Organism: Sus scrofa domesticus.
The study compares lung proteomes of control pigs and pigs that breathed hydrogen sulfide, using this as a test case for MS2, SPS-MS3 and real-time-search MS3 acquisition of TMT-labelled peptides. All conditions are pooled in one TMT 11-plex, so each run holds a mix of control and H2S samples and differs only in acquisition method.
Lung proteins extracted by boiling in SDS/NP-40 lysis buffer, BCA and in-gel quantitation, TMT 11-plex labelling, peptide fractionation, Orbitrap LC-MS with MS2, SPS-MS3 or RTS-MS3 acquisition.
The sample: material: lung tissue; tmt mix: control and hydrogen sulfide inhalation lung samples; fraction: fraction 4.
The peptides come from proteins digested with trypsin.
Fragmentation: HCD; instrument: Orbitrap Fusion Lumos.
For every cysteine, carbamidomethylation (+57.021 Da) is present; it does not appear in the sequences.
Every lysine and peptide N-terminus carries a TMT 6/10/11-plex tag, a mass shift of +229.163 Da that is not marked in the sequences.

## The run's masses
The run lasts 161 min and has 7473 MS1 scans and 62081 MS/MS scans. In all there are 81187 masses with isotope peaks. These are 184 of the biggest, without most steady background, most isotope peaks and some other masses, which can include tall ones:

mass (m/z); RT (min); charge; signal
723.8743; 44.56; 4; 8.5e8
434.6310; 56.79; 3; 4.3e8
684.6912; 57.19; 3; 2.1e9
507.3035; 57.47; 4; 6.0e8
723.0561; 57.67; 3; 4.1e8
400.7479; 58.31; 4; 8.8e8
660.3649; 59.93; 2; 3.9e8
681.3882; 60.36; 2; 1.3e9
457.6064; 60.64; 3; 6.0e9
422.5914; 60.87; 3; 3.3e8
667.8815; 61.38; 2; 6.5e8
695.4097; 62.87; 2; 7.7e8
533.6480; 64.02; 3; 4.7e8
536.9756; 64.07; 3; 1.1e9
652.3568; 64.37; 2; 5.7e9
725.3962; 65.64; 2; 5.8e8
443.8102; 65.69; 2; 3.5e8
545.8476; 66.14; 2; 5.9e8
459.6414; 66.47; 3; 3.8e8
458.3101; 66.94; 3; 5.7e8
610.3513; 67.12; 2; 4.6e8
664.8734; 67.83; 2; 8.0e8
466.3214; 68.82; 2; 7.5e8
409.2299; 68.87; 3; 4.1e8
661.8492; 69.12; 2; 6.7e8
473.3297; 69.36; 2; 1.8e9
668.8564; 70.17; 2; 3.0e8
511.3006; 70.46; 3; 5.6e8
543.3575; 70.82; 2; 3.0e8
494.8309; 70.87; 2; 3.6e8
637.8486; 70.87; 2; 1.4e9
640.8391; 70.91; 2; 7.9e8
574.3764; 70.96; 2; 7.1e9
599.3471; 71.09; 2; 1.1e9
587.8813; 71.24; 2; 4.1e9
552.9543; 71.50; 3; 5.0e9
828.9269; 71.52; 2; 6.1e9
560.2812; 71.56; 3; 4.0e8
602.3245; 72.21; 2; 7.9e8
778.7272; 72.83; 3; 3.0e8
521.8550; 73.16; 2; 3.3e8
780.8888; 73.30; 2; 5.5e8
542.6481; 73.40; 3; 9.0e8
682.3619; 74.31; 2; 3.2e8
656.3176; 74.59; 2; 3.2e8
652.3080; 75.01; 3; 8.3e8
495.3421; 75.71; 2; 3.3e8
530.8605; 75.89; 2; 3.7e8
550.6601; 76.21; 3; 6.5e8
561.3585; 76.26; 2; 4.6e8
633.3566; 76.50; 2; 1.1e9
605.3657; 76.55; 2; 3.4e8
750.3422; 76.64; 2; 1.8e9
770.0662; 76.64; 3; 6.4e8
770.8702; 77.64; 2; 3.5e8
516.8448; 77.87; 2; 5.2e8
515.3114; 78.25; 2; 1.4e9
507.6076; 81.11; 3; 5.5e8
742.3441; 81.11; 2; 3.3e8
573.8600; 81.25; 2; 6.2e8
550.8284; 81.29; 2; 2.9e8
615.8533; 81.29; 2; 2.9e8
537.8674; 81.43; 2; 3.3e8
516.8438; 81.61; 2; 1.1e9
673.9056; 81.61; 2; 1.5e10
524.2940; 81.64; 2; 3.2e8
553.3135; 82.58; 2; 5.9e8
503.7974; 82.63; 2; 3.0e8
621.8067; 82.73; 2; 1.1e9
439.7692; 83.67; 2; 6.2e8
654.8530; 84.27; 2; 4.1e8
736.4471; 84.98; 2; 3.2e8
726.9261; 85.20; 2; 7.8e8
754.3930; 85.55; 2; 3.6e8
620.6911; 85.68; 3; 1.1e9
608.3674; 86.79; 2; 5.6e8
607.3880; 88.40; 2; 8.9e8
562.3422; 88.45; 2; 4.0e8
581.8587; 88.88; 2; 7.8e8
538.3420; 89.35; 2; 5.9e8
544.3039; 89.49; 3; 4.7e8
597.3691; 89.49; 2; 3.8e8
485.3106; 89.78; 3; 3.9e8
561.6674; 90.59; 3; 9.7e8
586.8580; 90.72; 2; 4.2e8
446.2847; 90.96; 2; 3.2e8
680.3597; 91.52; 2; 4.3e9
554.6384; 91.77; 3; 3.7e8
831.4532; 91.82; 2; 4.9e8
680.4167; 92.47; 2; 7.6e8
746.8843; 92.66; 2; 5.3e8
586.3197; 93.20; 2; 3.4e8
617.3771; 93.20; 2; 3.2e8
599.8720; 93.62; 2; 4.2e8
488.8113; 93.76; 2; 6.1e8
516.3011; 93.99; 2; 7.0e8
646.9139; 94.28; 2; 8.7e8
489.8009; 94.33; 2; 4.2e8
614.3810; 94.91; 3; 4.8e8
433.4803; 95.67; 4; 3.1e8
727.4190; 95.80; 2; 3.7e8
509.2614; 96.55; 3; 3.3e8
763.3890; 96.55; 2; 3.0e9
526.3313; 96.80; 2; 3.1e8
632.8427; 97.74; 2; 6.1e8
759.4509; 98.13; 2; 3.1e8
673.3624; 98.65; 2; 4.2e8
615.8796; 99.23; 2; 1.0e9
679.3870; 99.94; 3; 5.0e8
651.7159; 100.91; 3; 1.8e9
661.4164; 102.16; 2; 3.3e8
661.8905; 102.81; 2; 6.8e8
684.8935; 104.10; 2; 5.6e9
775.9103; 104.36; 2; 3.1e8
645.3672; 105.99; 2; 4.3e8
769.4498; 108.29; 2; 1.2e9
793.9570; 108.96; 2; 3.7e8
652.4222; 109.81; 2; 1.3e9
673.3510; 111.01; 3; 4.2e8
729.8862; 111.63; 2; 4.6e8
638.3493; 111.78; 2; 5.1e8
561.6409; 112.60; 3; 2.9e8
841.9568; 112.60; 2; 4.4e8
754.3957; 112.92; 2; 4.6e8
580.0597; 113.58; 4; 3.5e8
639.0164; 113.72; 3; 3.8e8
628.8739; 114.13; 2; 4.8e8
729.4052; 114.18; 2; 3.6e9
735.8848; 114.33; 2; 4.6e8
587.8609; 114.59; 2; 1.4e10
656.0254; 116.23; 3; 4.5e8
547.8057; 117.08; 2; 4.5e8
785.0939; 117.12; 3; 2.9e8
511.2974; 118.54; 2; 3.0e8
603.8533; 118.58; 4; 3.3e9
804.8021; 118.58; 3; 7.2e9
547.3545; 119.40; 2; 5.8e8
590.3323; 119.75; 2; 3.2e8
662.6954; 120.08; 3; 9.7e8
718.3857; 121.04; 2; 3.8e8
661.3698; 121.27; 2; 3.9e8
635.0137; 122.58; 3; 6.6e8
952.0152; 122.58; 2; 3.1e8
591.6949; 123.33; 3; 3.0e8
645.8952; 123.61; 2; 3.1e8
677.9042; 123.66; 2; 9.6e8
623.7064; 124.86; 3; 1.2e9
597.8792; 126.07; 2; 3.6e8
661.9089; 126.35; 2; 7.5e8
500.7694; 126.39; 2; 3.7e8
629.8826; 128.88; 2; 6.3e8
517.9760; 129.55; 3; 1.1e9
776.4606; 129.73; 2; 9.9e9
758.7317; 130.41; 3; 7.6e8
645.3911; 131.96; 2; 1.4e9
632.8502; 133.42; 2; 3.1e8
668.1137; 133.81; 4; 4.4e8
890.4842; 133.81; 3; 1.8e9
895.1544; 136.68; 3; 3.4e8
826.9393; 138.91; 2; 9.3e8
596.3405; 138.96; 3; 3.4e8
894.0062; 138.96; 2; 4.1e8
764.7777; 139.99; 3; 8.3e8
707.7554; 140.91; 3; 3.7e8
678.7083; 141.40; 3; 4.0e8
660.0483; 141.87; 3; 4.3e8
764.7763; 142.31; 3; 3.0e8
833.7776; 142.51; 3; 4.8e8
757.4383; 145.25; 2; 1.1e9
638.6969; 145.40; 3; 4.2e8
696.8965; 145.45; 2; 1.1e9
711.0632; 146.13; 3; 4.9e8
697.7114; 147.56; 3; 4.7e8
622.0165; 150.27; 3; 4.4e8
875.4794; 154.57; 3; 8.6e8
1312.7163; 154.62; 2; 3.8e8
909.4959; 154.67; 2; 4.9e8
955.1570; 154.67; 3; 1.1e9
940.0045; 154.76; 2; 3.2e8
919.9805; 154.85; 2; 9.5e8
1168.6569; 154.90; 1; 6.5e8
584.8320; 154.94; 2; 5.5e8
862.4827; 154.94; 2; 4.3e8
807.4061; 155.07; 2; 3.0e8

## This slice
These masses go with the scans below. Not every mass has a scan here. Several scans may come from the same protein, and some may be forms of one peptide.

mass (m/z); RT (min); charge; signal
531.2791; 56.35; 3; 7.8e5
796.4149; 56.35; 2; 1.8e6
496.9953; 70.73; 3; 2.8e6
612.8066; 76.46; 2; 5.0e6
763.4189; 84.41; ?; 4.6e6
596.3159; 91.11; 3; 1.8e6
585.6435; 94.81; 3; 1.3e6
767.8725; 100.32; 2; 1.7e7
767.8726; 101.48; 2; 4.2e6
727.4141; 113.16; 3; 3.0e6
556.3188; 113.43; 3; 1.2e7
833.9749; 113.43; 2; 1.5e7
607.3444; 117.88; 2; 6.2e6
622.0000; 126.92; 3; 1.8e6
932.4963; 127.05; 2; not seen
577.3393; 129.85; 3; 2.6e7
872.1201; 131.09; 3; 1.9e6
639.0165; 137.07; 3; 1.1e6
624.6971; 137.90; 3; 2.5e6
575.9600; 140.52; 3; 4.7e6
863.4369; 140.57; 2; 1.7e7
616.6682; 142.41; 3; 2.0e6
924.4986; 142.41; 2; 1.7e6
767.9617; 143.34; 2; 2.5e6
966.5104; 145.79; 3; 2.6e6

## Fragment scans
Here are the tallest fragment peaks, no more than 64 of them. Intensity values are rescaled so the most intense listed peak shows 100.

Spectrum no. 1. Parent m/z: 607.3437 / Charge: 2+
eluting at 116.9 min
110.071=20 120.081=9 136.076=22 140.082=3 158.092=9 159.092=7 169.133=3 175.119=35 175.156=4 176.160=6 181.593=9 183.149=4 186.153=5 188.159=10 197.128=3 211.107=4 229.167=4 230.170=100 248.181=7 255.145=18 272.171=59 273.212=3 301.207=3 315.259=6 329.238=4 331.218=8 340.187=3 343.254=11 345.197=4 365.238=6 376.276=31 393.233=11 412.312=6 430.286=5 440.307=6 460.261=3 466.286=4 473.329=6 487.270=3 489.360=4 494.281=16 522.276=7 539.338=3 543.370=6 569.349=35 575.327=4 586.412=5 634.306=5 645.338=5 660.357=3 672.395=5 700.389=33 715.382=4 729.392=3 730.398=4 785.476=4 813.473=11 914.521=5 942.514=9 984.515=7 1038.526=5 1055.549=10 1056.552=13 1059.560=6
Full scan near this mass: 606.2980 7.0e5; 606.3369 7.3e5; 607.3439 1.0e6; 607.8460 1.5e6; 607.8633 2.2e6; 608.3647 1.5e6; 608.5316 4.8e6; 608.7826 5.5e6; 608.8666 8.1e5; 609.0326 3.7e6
Sequences that fit: {"PLEMIEPR": "99%"}
From: Small ribosomal subunit protein uS9 (RPS16, Q29201)
Assigned peaks:
158.09: y1-NH3
175.12: y1
230.17: intact tag
255.15: y2-NH3
272.17: y2
340.19: int(IEP)
412.31: a2
440.31: b2
569.35: b3
645.34: y5
672.40: a4
700.39: b4
785.48: a5
813.47: b5
914.52: a6
942.51: b6

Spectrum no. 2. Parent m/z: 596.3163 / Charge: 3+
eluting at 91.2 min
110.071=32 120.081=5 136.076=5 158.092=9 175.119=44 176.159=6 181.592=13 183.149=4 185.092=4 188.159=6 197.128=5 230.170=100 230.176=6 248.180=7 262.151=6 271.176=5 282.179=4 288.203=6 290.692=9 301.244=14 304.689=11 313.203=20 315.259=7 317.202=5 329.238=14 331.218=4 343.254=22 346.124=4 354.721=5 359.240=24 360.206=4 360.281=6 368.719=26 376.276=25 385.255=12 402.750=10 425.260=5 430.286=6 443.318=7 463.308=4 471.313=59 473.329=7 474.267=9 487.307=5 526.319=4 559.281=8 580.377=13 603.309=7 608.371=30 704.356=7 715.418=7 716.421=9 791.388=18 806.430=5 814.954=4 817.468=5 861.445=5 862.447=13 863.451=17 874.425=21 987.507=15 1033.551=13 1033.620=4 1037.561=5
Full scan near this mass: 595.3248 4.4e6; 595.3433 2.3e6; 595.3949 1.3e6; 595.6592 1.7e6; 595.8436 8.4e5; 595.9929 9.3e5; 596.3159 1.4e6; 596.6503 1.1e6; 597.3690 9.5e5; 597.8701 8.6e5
Sequences that fit: {"LQHQLM(+15.99)STEDALR": "99%"}
From: CAP-Gly domain-containing linker protein 2 isoform 1 (A0A480ZC61)
Assigned peaks:
110.07: imm H
158.09: y1-NH3
175.12: y1
230.17: intact tag
271.18: y2-NH3
288.20: y2
304.69: b3++
315.26: a1
343.25: b1
346.12: int(TED)
359.24: y3
360.21: b4-NH3++
368.72: b4++
425.26: b5++
443.32: a2
471.31: b2
474.27: y4
580.38: a3
603.31: y5
608.37: b3
704.36: y6
791.39: y7
874.43: y8-CH4SO
987.51: y9-CH4SO

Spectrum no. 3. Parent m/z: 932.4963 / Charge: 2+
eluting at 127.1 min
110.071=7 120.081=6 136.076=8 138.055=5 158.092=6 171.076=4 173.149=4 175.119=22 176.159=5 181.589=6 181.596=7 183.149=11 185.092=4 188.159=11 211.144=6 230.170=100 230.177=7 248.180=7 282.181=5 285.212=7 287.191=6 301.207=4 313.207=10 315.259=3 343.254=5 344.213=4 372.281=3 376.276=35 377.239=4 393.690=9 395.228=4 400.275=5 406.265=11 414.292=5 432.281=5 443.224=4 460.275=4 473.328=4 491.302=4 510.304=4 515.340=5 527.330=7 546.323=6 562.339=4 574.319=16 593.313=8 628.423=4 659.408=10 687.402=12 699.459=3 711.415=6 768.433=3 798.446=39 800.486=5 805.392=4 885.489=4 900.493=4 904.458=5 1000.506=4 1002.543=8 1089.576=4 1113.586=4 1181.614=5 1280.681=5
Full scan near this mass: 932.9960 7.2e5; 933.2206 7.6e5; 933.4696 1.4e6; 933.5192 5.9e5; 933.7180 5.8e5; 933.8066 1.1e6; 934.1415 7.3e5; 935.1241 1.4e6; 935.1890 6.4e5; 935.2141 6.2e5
Sequences that fit: {"M(+15.99)FNIISDSPSPIAAR": "90%"}
From: Ras GTPase-activating protein 1 (A0A4X1TA99)
Assigned peaks:
120.08: imm F
158.09: y1-NH3
175.12: y1
230.17: intact tag
460.28: b2-CH4SO
510.30: y5-NH3
527.33: y5
574.32: b3-CH4SO
687.40: b4-CH4SO
711.42: y7
798.45: y8
800.49: b5-CH4SO
900.49: prec-CH4SO++
1000.51: y10
1002.54: b7-CH4SO
1089.58: b8-CH4SO
1113.59: y11

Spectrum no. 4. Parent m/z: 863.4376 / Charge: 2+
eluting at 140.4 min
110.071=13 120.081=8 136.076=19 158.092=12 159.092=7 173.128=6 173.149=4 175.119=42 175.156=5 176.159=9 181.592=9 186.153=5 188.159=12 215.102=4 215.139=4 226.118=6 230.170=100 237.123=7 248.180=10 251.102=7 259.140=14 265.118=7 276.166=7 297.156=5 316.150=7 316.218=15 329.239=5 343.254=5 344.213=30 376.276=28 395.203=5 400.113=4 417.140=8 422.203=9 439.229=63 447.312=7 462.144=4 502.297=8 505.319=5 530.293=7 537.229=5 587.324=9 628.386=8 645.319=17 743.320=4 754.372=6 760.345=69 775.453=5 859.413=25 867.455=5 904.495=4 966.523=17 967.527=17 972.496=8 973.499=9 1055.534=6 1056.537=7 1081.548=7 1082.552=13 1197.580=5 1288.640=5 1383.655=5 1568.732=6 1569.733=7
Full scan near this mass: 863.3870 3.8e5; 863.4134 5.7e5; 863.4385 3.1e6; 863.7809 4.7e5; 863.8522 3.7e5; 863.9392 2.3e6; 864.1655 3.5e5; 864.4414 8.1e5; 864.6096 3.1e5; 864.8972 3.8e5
Sequences that fit: {"NWDDVLTVDYTR": "99%"}
From: Leucine-rich repeat flightless-interacting protein 1 (FLII, A0A0B8RTP4)
Assigned peaks:
136.08: imm Y
158.09: y1-NH3
159.09: imm W
175.12: y1
215.10: int(DV)
215.14: int(LT)
230.17: intact tag
237.12: int(YT-CO)
259.14: y2-NH3
265.12: int(YT)
276.17: y2
316.15: int(TVD)
316.22: a1
344.21: b1
417.14: int(WDD)
422.20: y3-NH3
439.23: y3
502.30: a2
530.29: b2
537.23: y4-NH3
645.32: b3
743.32: b4-NH3
754.37: y6
760.35: b4
859.41: b5
867.46: y7
966.52: y8
967.53: y8 isotope
972.50: b6
1055.53: b7-H2O
1056.54: b7-H2O isotope
1081.55: y9

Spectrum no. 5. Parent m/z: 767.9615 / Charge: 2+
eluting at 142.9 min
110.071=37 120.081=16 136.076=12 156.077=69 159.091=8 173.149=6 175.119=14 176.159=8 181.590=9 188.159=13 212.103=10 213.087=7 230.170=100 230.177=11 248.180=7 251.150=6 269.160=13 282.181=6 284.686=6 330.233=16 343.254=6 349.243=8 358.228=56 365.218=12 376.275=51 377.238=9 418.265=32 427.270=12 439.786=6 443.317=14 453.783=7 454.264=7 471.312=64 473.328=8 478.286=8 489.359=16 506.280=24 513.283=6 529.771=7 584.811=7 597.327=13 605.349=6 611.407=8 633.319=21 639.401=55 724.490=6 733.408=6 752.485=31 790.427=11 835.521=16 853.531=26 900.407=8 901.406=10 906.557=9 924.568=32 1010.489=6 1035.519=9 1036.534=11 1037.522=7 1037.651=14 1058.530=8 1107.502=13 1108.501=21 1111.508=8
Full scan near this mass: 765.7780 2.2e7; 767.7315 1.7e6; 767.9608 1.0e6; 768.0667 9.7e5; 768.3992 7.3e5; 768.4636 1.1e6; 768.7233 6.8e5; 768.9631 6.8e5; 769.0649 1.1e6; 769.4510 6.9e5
Sequences that fit: {"QLPALTALQTLH": "99%"}
From: Leucine-rich repeat flightless-interacting protein 1 (FLII, A0A0B8RTP4)
Assigned peaks:
110.07: imm H
156.08: y1
230.17: intact tag
251.15: y2-H2O
269.16: y2
282.18: int(LPA)
330.23: a1
358.23: b1
443.32: a2
454.26: int(PALTA)
471.31: b2
611.41: a4
639.40: b4
724.49: a5
752.49: b5
835.52: b6-H2O
853.53: b6
906.56: b7-H2O
924.57: b7
1037.65: b8

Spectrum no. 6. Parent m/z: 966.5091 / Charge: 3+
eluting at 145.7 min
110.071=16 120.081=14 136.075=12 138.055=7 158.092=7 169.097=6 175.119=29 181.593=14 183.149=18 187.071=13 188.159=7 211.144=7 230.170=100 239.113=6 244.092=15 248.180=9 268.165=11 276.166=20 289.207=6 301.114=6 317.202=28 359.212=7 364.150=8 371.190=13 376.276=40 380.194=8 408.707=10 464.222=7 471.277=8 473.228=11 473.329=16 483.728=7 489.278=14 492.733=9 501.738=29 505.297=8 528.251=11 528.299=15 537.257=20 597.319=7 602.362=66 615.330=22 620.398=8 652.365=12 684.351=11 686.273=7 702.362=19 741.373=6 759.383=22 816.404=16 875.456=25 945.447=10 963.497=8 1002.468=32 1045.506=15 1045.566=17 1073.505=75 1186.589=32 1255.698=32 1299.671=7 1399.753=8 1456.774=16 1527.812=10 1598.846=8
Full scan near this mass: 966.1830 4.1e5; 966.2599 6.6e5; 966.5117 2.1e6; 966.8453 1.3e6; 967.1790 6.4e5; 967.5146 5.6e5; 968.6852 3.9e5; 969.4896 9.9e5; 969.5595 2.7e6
Sequences that fit: {"SPGGSSGGEGALIAAGGSPLGLGTDIGGSIR": "99%"}
From: Fatty-acid amide hydrolase 1 (FAAH, Q9TUI8)
Assigned peaks:
158.09: y1-NH3
175.12: y1
183.15: int(PL-CO)
187.07: int(GE)
211.14: int(PL)
230.17: intact tag
244.09: int(GGE)
268.17: int(PLG)
289.21: a1
301.11: int(GGEG)
317.20: b1
371.19: int(EGAL)
471.28: b3
489.28: y5
528.30: b4
597.32: b5-H2O
602.36: y6
615.33: b5
684.35: b6-H2O
702.36: b6
741.37: b7-H2O
759.38: b7
816.40: b8
875.46: y9
945.45: b9
1002.47: b10
1045.51: a11
1045.57: y11
1073.51: b11
1186.59: b12
1255.70: y13
1299.67: b13
1399.75: y15
1456.77: y16
1527.81: y17
1598.85: y18

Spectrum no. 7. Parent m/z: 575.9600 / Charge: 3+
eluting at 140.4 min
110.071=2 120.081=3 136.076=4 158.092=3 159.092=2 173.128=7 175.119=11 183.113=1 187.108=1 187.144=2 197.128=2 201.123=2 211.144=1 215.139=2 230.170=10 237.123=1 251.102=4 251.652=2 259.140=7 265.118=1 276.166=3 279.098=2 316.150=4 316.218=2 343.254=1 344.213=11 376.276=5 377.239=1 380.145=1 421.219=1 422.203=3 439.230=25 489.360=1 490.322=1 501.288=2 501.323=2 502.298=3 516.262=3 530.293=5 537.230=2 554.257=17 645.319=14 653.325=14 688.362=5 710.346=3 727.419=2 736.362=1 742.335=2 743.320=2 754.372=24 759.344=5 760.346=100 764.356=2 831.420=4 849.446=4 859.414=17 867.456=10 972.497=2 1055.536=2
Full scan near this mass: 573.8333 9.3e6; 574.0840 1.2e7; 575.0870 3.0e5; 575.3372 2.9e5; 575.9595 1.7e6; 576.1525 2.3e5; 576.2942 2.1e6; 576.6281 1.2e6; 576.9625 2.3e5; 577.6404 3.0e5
The same neutral mass as scan 4, in a different charge state and at about the same time. Recurring here: scan 4's b4, b5, b6, y1, y2, y3, y6 and y7.
Sequences that fit: {"NWDDVLTVDYTR": "99%"}
From: Leucine-rich repeat flightless-interacting protein 1 (FLII, A0A0B8RTP4)
Assigned peaks:
136.08: imm Y
158.09: y1-NH3
159.09: imm W
173.13: int(TV-CO)
175.12: y1
183.11: int(TV-H2O)
187.14: int(LT-CO)
197.13: int(LT-H2O)
201.12: int(TV)
215.14: int(LT)
230.17: intact tag
237.12: int(YT-CO)
251.10: int(DY-CO)
259.14: y2-NH3
265.12: int(YT)
276.17: y2
279.10: int(DY)
316.15: int(TVD)
316.22: a1
344.21: b1
380.15: int(DYT)
421.22: y3-H2O
422.20: y3-NH3
439.23: y3
502.30: a2
530.29: b2
537.23: y4-NH3
554.26: y4
645.32: b3
653.33: y5
736.36: y6-H2O
742.34: b4-H2O
743.32: b4-NH3
754.37: y6
760.35: b4
831.42: a5
849.45: y7-H2O
859.41: b5
867.46: y7
972.50: b6
1055.54: b7-H2O

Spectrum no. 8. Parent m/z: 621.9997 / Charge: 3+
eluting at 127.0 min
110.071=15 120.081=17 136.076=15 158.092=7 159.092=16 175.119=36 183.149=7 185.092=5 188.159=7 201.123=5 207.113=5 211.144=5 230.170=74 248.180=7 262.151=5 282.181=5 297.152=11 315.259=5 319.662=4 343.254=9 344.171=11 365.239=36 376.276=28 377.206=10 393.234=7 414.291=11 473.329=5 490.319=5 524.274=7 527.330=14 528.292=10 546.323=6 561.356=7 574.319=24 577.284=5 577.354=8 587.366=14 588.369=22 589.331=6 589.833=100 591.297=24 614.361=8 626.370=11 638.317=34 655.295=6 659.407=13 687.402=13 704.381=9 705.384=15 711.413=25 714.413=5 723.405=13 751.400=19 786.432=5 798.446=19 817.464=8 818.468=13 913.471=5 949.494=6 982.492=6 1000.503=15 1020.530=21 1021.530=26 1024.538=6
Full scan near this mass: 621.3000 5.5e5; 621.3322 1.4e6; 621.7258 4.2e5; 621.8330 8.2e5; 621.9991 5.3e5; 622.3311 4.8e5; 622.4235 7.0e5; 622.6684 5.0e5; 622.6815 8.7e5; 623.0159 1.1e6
Same neutral mass as scan 3, at another charge and at about the same time. Recurring here: scan 3's y1, y5, y7, y8 and y10.
Sequences that fit: {"M(+15.99)FNIISDSPSPIAAR": "99%"}
From: Ras GTPase-activating protein 1 (A0A4X1TA99)
Assigned peaks:
120.08: imm F
158.09: y1-NH3
175.12: y1
230.17: intact tag
282.18: int(PIA)
377.21: b1
524.27: b2
527.33: y5
574.32: b3-CH4SO
614.36: y6
638.32: b3
687.40: b4-CH4SO
711.41: y7
723.41: a4
751.40: b4
798.45: y8
913.47: y9
982.49: y10-H2O
1000.50: y10

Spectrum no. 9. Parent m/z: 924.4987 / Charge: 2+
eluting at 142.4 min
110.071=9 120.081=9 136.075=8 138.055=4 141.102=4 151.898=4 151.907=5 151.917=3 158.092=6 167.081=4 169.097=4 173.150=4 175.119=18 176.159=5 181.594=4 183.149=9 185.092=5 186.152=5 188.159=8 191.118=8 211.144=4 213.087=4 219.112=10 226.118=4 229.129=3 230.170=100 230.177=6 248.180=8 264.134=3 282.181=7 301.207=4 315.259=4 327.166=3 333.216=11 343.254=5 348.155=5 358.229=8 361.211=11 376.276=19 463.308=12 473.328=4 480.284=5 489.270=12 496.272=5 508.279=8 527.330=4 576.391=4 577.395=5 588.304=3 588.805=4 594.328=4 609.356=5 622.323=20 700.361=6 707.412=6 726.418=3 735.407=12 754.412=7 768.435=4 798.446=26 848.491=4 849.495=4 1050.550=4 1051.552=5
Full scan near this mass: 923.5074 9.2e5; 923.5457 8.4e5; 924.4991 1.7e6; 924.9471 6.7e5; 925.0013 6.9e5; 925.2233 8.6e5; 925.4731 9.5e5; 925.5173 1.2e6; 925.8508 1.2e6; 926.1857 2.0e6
Compared with scan 8, the neutral mass is about 15.99 Da lighter. The peaks in common include scan 8's y1, y5 and y8. Moved by the same mass: scan 8's b1 to 361.21, b2 to 508.28, b3 to 622.32, b4 to 735.41.
Sequences that fit: {"MFNIISDSPSPIAAR": "99%"}
From: Ras GTPase-activating protein 1 (A0A4X1TA99)
Assigned peaks:
120.08: imm F
158.09: y1-NH3
175.12: y1
229.13: y2-NH3
230.17: intact tag
282.18: int(PIA)
333.22: a1
361.21: b1
480.28: a2
508.28: b2
527.33: y5
594.33: a3
622.32: b3
707.41: a4
735.41: b4
798.45: y8
848.49: b5
849.50: b5 isotope
1050.55: b7
1051.55: b7 isotope

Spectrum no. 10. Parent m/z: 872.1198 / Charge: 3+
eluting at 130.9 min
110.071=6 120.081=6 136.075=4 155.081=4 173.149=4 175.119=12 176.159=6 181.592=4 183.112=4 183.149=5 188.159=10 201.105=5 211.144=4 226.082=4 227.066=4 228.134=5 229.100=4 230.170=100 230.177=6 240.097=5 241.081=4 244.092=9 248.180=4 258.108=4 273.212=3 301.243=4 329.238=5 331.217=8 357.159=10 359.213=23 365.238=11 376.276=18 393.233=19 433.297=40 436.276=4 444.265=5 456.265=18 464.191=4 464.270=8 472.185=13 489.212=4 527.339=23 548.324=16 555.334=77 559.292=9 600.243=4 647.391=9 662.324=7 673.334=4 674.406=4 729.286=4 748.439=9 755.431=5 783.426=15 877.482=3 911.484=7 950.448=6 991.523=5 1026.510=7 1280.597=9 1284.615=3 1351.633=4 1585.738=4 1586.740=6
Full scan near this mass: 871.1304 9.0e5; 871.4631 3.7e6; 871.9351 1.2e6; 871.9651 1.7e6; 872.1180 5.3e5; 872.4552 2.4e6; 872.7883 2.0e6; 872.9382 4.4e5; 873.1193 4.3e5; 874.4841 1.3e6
Sequences that fit: {"EPVPMQDQEQVLNETVDGK": "99%"}
From: Ras GTPase-activating protein 1 (A0A4X1TA99)
Assigned peaks:
201.11: int(PM-CO)
228.13: int(QV)
229.10: int(PM)
230.17: intact tag
240.10: int(QE-H2O)
244.09: int(QD)
258.11: int(QE)
331.22: a1
357.16: int(PMQ)
359.21: b1
376.28: y1
433.30: y2
456.27: b2
472.19: int(PMQD)
527.34: a3
548.32: y3
555.33: b3
600.24: int(PMQDQ)
647.39: y4
729.29: int(PMQDQE)
748.44: y5
755.43: a5
783.43: b5
877.48: y6
911.48: b6
991.52: y7
1026.51: b7

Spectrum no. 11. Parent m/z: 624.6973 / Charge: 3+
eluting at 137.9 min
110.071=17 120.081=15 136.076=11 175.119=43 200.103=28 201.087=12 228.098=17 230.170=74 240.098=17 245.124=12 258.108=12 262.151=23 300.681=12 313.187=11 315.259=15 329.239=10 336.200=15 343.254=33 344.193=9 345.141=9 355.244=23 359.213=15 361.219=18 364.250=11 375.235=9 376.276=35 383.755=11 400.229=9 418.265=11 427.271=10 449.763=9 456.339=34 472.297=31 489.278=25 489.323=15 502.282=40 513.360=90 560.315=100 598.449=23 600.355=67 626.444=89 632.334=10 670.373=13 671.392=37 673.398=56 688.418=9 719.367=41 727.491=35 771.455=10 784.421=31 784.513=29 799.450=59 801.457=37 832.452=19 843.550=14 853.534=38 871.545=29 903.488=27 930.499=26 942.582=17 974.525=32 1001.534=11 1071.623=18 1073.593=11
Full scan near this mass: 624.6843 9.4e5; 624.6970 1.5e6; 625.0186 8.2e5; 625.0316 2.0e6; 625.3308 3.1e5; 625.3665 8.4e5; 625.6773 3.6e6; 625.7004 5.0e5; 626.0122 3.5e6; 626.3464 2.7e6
Sequences that fit: {"LLGLTGSAEQIAQVSR": "99%"}
From: Protein SCO2 homolog, mitochondrial (A0A480JZJ6)
Assigned peaks:
175.12: y1
200.10: int(AQ)
201.09: int(AE)
230.17: intact tag
240.10: int(EQ-H2O)
245.12: y2-NH3
258.11: int(EQ)
262.15: y2
313.19: int(QIA)
315.26: a1
343.25: b1
344.19: y3-NH3
345.14: int(GSAE)
361.22: y3
456.34: b2
489.28: y4
513.36: b3
560.32: y5
598.45: a4
626.44: b4
673.40: y6
727.49: b5
784.51: b6
801.46: y7
843.55: a7
853.53: b7-H2O
871.55: b7
930.50: y8
942.58: b8
1001.53: y9
1071.62: b9
Probably co-isolated: ELQAQVAALSQEVTR, charge 3, m/z 624.68; its peaks: y3 375.24, b2 472.30, b3 600.36, y5 632.33, b4 671.39, y6 719.37, b5 799.45, y7 832.45, y8 903.49, y9 974.53, y10 1073.59

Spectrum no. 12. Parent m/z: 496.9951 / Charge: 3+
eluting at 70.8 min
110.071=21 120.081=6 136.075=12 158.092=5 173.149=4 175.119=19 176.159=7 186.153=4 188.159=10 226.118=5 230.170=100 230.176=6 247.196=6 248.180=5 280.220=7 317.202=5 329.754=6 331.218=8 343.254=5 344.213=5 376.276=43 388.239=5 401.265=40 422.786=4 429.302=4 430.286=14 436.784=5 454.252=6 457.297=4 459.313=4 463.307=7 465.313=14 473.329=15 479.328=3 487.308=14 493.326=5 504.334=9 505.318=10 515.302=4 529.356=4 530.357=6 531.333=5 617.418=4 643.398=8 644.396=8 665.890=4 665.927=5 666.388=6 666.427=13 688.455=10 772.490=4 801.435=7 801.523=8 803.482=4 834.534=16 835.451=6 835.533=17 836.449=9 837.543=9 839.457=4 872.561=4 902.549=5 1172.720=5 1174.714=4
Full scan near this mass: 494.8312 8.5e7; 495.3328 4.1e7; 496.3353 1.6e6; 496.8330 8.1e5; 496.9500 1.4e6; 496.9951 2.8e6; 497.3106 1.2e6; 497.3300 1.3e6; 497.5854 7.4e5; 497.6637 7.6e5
Sequences that fit: {"KVDALQK": "99%"}
From: CAP-Gly domain-containing linker protein 2 isoform 1 (A0A480ZC61)
Assigned peaks:
230.17: intact tag
376.28: y1
401.27: b3++
436.78: b4++
487.31: y2-NH3
493.33: b5++
504.33: y2
617.42: y3
688.46: y4
801.52: b3
803.48: y5
872.56: b4
902.55: y6

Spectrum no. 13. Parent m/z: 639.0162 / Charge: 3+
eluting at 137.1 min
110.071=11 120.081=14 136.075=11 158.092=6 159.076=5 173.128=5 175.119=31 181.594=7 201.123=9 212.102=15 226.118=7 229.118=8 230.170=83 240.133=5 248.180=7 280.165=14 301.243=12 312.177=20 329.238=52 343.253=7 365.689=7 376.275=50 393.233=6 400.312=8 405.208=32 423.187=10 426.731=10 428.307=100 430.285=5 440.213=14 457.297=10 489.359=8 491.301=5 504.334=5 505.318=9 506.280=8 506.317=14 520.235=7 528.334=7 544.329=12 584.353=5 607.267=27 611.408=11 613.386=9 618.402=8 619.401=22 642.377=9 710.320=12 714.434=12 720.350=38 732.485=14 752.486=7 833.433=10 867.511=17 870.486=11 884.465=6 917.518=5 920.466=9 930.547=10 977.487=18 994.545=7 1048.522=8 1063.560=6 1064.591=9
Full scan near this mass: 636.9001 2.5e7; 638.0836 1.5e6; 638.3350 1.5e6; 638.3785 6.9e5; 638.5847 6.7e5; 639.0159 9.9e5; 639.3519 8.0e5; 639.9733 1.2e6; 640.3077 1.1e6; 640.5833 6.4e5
Sequences that fit: {"VVPNLDAGSIISDTER": "99%"}
From: Neurobeachin (NBEA, A0A287BJF5)
Assigned peaks:
158.09: y1-NH3
173.13: int(SI-CO)
175.12: y1
201.12: int(SI)
212.10: int(PN)
229.12: int(LD)
230.17: intact tag
301.24: a1
329.24: b1
400.31: a2
405.21: y3
428.31: b2
440.21: int(PNLD)
520.24: y4
607.27: y5
720.35: y6
752.49: b5
833.43: y7
867.51: b6
920.47: y8
977.49: y9
1048.52: y10
1064.59: b9-H2O

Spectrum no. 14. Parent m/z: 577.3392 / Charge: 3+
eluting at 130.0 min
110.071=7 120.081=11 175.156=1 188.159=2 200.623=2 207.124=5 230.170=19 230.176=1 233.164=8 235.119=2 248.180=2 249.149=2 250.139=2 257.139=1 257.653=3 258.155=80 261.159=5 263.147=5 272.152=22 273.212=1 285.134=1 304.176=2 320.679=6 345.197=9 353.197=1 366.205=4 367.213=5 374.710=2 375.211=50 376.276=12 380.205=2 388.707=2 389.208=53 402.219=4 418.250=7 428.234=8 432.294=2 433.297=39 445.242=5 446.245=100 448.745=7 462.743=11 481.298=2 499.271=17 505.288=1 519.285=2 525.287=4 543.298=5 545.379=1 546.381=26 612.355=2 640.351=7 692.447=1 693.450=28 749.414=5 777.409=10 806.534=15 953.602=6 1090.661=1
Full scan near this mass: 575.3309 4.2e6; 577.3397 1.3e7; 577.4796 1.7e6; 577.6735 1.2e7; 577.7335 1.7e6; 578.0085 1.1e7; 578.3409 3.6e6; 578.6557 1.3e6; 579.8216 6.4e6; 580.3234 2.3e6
Sequences that fit: {"DTPPHFLFLGK": "99%"}
From: MHC class II antigen (SLA-DRB, A0A0B6VR26)
Assigned peaks:
110.07: imm H
120.08: imm F
207.12: int(PH-CO)
230.17: intact tag
233.16: int(FL-CO)
235.12: int(PH)
257.14: int(HF-CO)
261.16: int(FL)
285.13: int(HF)
345.20: b1
376.28: y1
380.21: b5-H2O++
389.21: b5++
418.25: a2
428.23: b2-H2O
433.30: y2
446.25: b2
462.74: b6++
519.29: b7++
525.29: b3-H2O
543.30: b3
546.38: y3
612.36: a4
640.35: b4
693.45: y4
749.41: a5
777.41: b5
806.53: y5
953.60: y6
1090.66: y7

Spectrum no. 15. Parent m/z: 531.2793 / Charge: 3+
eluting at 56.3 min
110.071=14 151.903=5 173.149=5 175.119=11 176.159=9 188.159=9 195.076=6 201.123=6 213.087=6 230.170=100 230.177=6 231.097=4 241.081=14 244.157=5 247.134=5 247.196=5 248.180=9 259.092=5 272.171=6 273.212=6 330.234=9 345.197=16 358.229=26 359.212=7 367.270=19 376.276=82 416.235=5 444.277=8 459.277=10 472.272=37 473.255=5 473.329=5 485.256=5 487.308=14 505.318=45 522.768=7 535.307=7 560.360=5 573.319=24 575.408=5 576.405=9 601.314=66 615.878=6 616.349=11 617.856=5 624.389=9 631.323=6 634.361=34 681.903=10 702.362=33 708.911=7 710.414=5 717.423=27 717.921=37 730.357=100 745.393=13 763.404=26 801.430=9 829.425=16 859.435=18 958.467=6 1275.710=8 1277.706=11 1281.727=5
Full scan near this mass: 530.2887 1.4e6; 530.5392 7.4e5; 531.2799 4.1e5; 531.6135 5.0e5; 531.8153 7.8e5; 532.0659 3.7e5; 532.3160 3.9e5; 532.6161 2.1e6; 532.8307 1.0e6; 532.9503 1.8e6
Sequences that fit: {"QNEEVEEEK": "99%"}
From: Tubulin-specific chaperone C (TBCC, A0A4X1SFI3)
Assigned peaks:
230.17: intact tag
231.10: int(EE-CO)
241.08: int(EE-H2O)
244.16: y2-H2O++
259.09: int(EE)
330.23: a1
358.23: b1
376.28: y1
444.28: a2
472.27: b2
487.31: y2-H2O
505.32: y2
573.32: a3
601.31: b3
616.35: y3-H2O
634.36: y3
702.36: a4
730.36: b4
745.39: y4-H2O
763.40: y4
801.43: a5
829.43: b5
958.47: b6

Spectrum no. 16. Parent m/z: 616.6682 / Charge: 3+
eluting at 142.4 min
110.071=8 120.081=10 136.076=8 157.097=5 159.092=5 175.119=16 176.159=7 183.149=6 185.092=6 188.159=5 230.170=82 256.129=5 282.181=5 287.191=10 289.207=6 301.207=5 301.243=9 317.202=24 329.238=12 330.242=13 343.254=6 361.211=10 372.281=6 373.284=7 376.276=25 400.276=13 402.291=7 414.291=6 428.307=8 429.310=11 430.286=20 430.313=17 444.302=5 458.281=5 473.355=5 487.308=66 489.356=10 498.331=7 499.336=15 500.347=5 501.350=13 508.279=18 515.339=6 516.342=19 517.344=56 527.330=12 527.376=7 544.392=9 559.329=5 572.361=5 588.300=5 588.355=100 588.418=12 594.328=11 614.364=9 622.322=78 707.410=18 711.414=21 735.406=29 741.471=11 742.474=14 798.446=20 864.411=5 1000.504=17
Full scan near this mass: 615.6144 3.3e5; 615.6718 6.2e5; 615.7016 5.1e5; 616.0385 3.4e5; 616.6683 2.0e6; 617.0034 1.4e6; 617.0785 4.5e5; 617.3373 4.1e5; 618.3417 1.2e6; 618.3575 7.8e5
The same neutral mass as scan 9, in a different charge state and at about the same time. The peaks in common include scan 9's b1, b2, b3, b4, y1, y5 and y8.
Sequences that fit: {"MFNIISDSPSPIAAR": "99%"}
From: Ras GTPase-activating protein 1 (A0A4X1TA99)
Assigned peaks:
120.08: imm F
175.12: y1
230.17: intact tag
282.18: int(PIA)
361.21: b1
508.28: b2
527.33: y5
594.33: a3
614.36: y6
622.32: b3
707.41: a4
711.41: y7
735.41: b4
798.45: y8
1000.50: y10

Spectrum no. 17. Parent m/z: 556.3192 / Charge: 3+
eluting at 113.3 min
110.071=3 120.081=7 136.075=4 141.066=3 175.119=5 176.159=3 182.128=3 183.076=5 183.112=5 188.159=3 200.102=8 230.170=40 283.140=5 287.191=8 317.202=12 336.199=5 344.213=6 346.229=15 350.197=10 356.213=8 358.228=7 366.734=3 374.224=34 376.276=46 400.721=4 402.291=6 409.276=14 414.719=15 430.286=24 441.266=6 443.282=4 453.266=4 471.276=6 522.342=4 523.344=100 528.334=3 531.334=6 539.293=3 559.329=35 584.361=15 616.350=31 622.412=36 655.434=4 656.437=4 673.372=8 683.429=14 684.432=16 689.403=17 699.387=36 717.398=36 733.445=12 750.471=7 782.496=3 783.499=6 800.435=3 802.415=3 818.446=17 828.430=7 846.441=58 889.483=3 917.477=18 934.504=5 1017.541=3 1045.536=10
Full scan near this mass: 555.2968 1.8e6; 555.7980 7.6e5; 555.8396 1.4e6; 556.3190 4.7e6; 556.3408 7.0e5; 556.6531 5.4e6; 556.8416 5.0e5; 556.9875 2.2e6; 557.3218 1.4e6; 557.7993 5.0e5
Sequences that fit: {"SLEGTEAQVFK": "99%"}
From: Leucine-rich repeat flightless-interacting protein 1 (FLII, A0A0B8RTP4)
Assigned peaks:
120.08: imm F
200.10: int(AQ)
230.17: intact tag
317.20: b1
376.28: y1
402.29: a2
430.29: b2
523.34: y2
531.33: a3
559.33: b3
616.35: b4
622.41: y3
689.40: a5
699.39: b5-H2O
717.40: b5
733.45: y4-NH3
750.47: y4
818.45: a6
828.43: b6-H2O
846.44: b6
889.48: a7
917.48: b7
1017.54: a8
1045.54: b8

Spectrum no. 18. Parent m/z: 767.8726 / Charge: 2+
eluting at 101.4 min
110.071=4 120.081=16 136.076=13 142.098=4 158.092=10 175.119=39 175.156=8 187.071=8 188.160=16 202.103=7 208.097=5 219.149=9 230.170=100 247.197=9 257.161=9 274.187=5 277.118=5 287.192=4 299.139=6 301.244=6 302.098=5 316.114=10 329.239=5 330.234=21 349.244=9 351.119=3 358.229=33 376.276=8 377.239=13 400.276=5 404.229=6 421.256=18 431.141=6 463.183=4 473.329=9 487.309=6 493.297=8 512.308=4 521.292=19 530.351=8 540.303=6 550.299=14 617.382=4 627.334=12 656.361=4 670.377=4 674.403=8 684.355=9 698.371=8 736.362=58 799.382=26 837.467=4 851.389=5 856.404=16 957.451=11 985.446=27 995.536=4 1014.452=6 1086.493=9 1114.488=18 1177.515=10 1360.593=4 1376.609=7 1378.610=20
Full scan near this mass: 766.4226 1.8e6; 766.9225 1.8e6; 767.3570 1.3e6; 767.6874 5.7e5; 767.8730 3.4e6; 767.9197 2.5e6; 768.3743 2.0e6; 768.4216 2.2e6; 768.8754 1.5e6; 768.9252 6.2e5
Sequences that fit: {"QYYN(+0.98)GEEFVR": "99%"}
From: MHC class II antigen (SLA-DRB, A0A0B6VR26)
Assigned peaks:
120.08: imm F
136.08: imm Y
158.09: y1-NH3
175.12: y1
187.07: int(GE)
230.17: intact tag
257.16: y2-NH3
274.19: y2
277.12: int(EF)
302.10: int(N(+0.98)GE)
316.11: int(GEE)
330.23: a1
358.23: b1
404.23: y3-NH3
421.26: y3
431.14: int(N(+0.98)GEE)
463.18: int(GEEF)
493.30: a2
521.29: b2
550.30: y4
656.36: a3
684.36: b3
736.36: y6
799.38: b4
851.39: y7
856.40: b5
957.45: a6
985.45: b6
1014.45: y8
1086.49: a7
1114.49: b7
1177.52: y9

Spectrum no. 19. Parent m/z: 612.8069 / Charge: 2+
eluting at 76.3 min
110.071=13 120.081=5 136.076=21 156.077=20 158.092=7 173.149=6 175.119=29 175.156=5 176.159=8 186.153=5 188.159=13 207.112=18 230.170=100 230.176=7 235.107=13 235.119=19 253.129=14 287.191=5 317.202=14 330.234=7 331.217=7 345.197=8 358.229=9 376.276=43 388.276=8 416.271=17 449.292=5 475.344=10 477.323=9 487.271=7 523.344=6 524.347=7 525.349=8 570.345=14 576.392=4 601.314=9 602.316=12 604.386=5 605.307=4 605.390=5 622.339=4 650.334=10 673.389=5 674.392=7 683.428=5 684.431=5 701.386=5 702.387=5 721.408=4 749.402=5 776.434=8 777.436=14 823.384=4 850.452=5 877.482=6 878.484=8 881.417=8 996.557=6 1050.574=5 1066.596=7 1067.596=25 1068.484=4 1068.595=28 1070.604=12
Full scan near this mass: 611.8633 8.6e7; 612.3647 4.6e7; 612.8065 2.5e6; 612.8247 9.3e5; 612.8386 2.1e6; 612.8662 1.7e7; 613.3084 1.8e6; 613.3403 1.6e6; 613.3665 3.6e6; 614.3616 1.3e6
Sequences that fit: {"DFEGSGLDR": "90%"}
From: Tubulin-specific chaperone C (TBCC, A0A4X1SFI3)
Assigned peaks:
120.08: imm F
158.09: y1-NH3
175.12: y1
230.17: intact tag
317.20: a1
345.20: b1

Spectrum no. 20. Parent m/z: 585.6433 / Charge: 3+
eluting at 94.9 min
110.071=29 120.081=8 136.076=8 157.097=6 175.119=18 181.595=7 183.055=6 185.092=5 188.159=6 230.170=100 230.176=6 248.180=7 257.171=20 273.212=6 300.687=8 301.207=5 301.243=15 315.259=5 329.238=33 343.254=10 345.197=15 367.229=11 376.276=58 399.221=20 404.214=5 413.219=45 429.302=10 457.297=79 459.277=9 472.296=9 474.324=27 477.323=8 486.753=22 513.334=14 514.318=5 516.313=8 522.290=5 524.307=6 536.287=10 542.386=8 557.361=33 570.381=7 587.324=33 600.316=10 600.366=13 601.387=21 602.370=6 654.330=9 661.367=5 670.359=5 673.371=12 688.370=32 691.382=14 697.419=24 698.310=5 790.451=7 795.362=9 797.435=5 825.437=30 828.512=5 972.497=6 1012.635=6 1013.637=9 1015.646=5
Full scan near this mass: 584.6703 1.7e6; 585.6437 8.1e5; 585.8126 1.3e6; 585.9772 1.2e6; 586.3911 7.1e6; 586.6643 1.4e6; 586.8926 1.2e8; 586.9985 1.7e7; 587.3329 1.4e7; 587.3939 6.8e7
Sequences that fit: {"SLSSSVVAPSYASDR": "75%"}
From: RNA demethylase ALKBH5 (ALKBH5, A0A8D1Z3J7), if the peptide is right
Assigned peaks:
136.08: imm Y
175.12: y1
230.17: intact tag
673.37: b5-H2O
691.38: b5
698.31: y6
790.45: b6
795.36: y7

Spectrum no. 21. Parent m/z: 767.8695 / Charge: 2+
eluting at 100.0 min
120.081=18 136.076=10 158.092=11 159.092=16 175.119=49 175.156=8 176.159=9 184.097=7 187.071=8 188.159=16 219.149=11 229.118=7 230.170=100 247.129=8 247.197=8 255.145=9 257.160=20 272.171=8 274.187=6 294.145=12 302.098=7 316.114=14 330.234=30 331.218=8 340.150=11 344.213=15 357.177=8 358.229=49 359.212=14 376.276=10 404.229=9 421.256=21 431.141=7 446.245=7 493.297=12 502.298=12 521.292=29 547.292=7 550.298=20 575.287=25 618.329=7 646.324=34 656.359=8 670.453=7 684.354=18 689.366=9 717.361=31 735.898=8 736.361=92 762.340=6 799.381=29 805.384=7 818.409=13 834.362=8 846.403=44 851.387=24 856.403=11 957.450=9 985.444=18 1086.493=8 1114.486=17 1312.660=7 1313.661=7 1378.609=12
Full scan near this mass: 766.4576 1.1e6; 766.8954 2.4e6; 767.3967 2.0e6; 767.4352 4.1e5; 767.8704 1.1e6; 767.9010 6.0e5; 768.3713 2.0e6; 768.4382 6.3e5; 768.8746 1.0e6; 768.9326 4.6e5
Same precursor as scan 18. The peaks in common include that scan's b6, b7, y1, y2, y3, y4, y6 and y7.
Sequences that fit: {"QYYN(+0.98)GEEFVR": "99%"}
From: MHC class II antigen (SLA-DRB, A0A0B6VR26)
Assigned peaks:
120.08: imm F
136.08: imm Y
158.09: y1-NH3
175.12: y1
187.07: int(GE)
230.17: intact tag
257.16: y2-NH3
274.19: y2
302.10: int(N(+0.98)GE)
316.11: int(GEE)
330.23: a1
358.23: b1
404.23: y3-NH3
421.26: y3
431.14: int(N(+0.98)GEE)
493.30: a2
521.29: b2
550.30: y4
656.36: a3
684.35: b3
736.36: y6
799.38: b4
834.36: y7-NH3
851.39: y7
856.40: b5
957.45: a6
985.44: b6
1086.49: a7
1114.49: b7

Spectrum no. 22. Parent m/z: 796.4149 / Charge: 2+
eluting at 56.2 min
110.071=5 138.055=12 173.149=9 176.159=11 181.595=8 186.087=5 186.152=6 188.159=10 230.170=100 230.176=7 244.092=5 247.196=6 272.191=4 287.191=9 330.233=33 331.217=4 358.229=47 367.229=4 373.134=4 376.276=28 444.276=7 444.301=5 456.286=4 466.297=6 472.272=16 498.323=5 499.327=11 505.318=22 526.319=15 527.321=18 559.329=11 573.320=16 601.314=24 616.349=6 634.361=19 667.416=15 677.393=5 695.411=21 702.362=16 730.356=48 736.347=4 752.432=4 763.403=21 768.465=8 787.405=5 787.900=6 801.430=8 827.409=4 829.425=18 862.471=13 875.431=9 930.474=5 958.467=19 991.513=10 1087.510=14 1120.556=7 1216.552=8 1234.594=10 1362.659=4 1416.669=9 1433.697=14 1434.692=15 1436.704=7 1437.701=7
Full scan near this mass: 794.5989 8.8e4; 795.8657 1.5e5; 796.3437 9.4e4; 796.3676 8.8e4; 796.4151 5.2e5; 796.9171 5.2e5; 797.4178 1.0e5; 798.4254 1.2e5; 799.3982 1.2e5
Same neutral mass as scan 15, in a different charge state and at about the same time. Shared peaks include scan 15's b3, b4, b5, b6, y1, y2, y3 and y4.
Sequences that fit: {"QNEEVEEEK": "99%"}
From: Tubulin-specific chaperone C (TBCC, A0A4X1SFI3)
Assigned peaks:
230.17: intact tag
244.09: int(NE)
330.23: a1
358.23: b1
373.13: int(NEE)
376.28: y1
444.28: a2
472.27: b2
505.32: y2
573.32: a3
601.31: b3
616.35: y3-H2O
634.36: y3
702.36: a4
730.36: b4
763.40: y4
787.41: prec-H2O++
787.90: prec-NH3++
801.43: a5
829.43: b5
862.47: y5
930.47: a6
958.47: b6
991.51: y6
1087.51: b7
1120.56: y7
1216.55: b8
1234.59: y8

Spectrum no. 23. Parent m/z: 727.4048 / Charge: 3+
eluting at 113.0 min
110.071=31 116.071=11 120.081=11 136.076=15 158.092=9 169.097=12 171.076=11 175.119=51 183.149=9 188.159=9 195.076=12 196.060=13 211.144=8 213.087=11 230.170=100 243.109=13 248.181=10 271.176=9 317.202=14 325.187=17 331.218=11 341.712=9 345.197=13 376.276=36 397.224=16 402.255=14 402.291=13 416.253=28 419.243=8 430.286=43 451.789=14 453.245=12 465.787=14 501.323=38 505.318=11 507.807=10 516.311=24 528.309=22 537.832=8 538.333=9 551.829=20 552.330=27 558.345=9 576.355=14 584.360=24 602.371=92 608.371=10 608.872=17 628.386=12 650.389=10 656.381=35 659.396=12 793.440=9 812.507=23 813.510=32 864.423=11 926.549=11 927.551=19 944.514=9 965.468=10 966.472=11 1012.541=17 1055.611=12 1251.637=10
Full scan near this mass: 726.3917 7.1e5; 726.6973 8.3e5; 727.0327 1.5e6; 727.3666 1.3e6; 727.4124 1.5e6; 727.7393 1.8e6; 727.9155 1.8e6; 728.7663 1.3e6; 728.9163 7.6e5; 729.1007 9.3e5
Sequences that fit: {"DKEVTALTSQTEMLR": "99%"}
From: CAP-Gly domain-containing linker protein 2 isoform 1 (A0A480ZC61)
Assigned peaks:
158.09: y1-NH3
175.12: y1
230.17: intact tag
271.18: y2-NH3
317.20: a1
345.20: b1
416.25: b3++
419.24: y3
465.79: b4++
516.31: b5++
551.83: b6++
552.33: b6++ isotope
608.37: b7++
864.42: y7
965.47: y8
966.47: y8 isotope

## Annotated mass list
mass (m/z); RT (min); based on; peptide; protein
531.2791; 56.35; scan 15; QNEEVEEEK; TBCC
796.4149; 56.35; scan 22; QNEEVEEEK; TBCC
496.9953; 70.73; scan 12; KVDALQK; CAP-Gly domain-containing linker protein 2 isoform 1 (A0A480ZC61)
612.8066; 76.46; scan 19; DFEGSGLDR; TBCC
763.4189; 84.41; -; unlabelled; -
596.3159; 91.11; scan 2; LQHQLM(+15.99)STEDALR; CAP-Gly domain-containing linker protein 2 isoform 1 (A0A480ZC61)
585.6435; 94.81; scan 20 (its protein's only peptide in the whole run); SLSSSVVAPSYASDR (uncertain); ALKBH5, if the peptide is right (rests on one peptide)
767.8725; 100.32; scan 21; QYYN(+0.98)GEEFVR; SLA-DRB
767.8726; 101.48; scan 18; QYYN(+0.98)GEEFVR; SLA-DRB
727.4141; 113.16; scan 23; DKEVTALTSQTEMLR; CAP-Gly domain-containing linker protein 2 isoform 1 (A0A480ZC61)
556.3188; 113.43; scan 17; SLEGTEAQVFK; FLII
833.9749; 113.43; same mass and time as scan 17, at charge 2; SLEGTEAQVFK; FLII
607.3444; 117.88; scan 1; PLEMIEPR; RPS16
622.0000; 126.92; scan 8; M(+15.99)FNIISDSPSPIAAR; Ras GTPase-activating protein 1 (A0A4X1TA99)
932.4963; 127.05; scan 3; M(+15.99)FNIISDSPSPIAAR; Ras GTPase-activating protein 1 (A0A4X1TA99)
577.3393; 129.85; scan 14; DTPPHFLFLGK; SLA-DRB
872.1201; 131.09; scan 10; EPVPMQDQEQVLNETVDGK; Ras GTPase-activating protein 1 (A0A4X1TA99)
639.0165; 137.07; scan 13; VVPNLDAGSIISDTER; NBEA
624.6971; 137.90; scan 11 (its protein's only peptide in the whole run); LLGLTGSAEQIAQVSR; Protein SCO2 homolog, mitochondrial (A0A480JZJ6) (rests on one peptide)
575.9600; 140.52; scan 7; NWDDVLTVDYTR; FLII
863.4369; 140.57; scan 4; NWDDVLTVDYTR; FLII
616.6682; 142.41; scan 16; MFNIISDSPSPIAAR; Ras GTPase-activating protein 1 (A0A4X1TA99)
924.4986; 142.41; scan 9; MFNIISDSPSPIAAR; Ras GTPase-activating protein 1 (A0A4X1TA99)
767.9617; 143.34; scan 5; QLPALTALQTLH; FLII
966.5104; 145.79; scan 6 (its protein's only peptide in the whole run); SPGGSSGGEGALIAAGGSPLGLGTDIGGSIR; FAAH (rests on one peptide)

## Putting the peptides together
- Scans 2, 12 and 23: 3 peptides of CAP-Gly domain-containing linker protein 2 isoform 1 (A0A480ZC61). These scans cover residues 863-877, 893-899 and 1015-1027 of its 1075 residues.
- Scans 3, 8, 9, 10 and 16: 2 peptides of Ras GTPase-activating protein 1 (A0A4X1TA99). These scans cover residues 434-452 and 909-923 of its 1042 residues.
- Scans 4, 5, 7 and 17: 3 peptides of Leucine-rich repeat flightless-interacting protein 1 (FLII, A0A0B8RTP4). These scans cover residues 162-173, 791-801 and 806-817 of its 1238 residues.
- Scans 14, 18 and 21: 2 peptides of MHC class II antigen (SLA-DRB, A0A0B6VR26). These scans cover residues 31-41 and 59-68 of its 266 residues.
- Scans 15, 19 and 22: 2 peptides of Tubulin-specific chaperone C (TBCC, A0A4X1SFI3). These scans cover residues 50-58 and 303-311 of its 347 residues.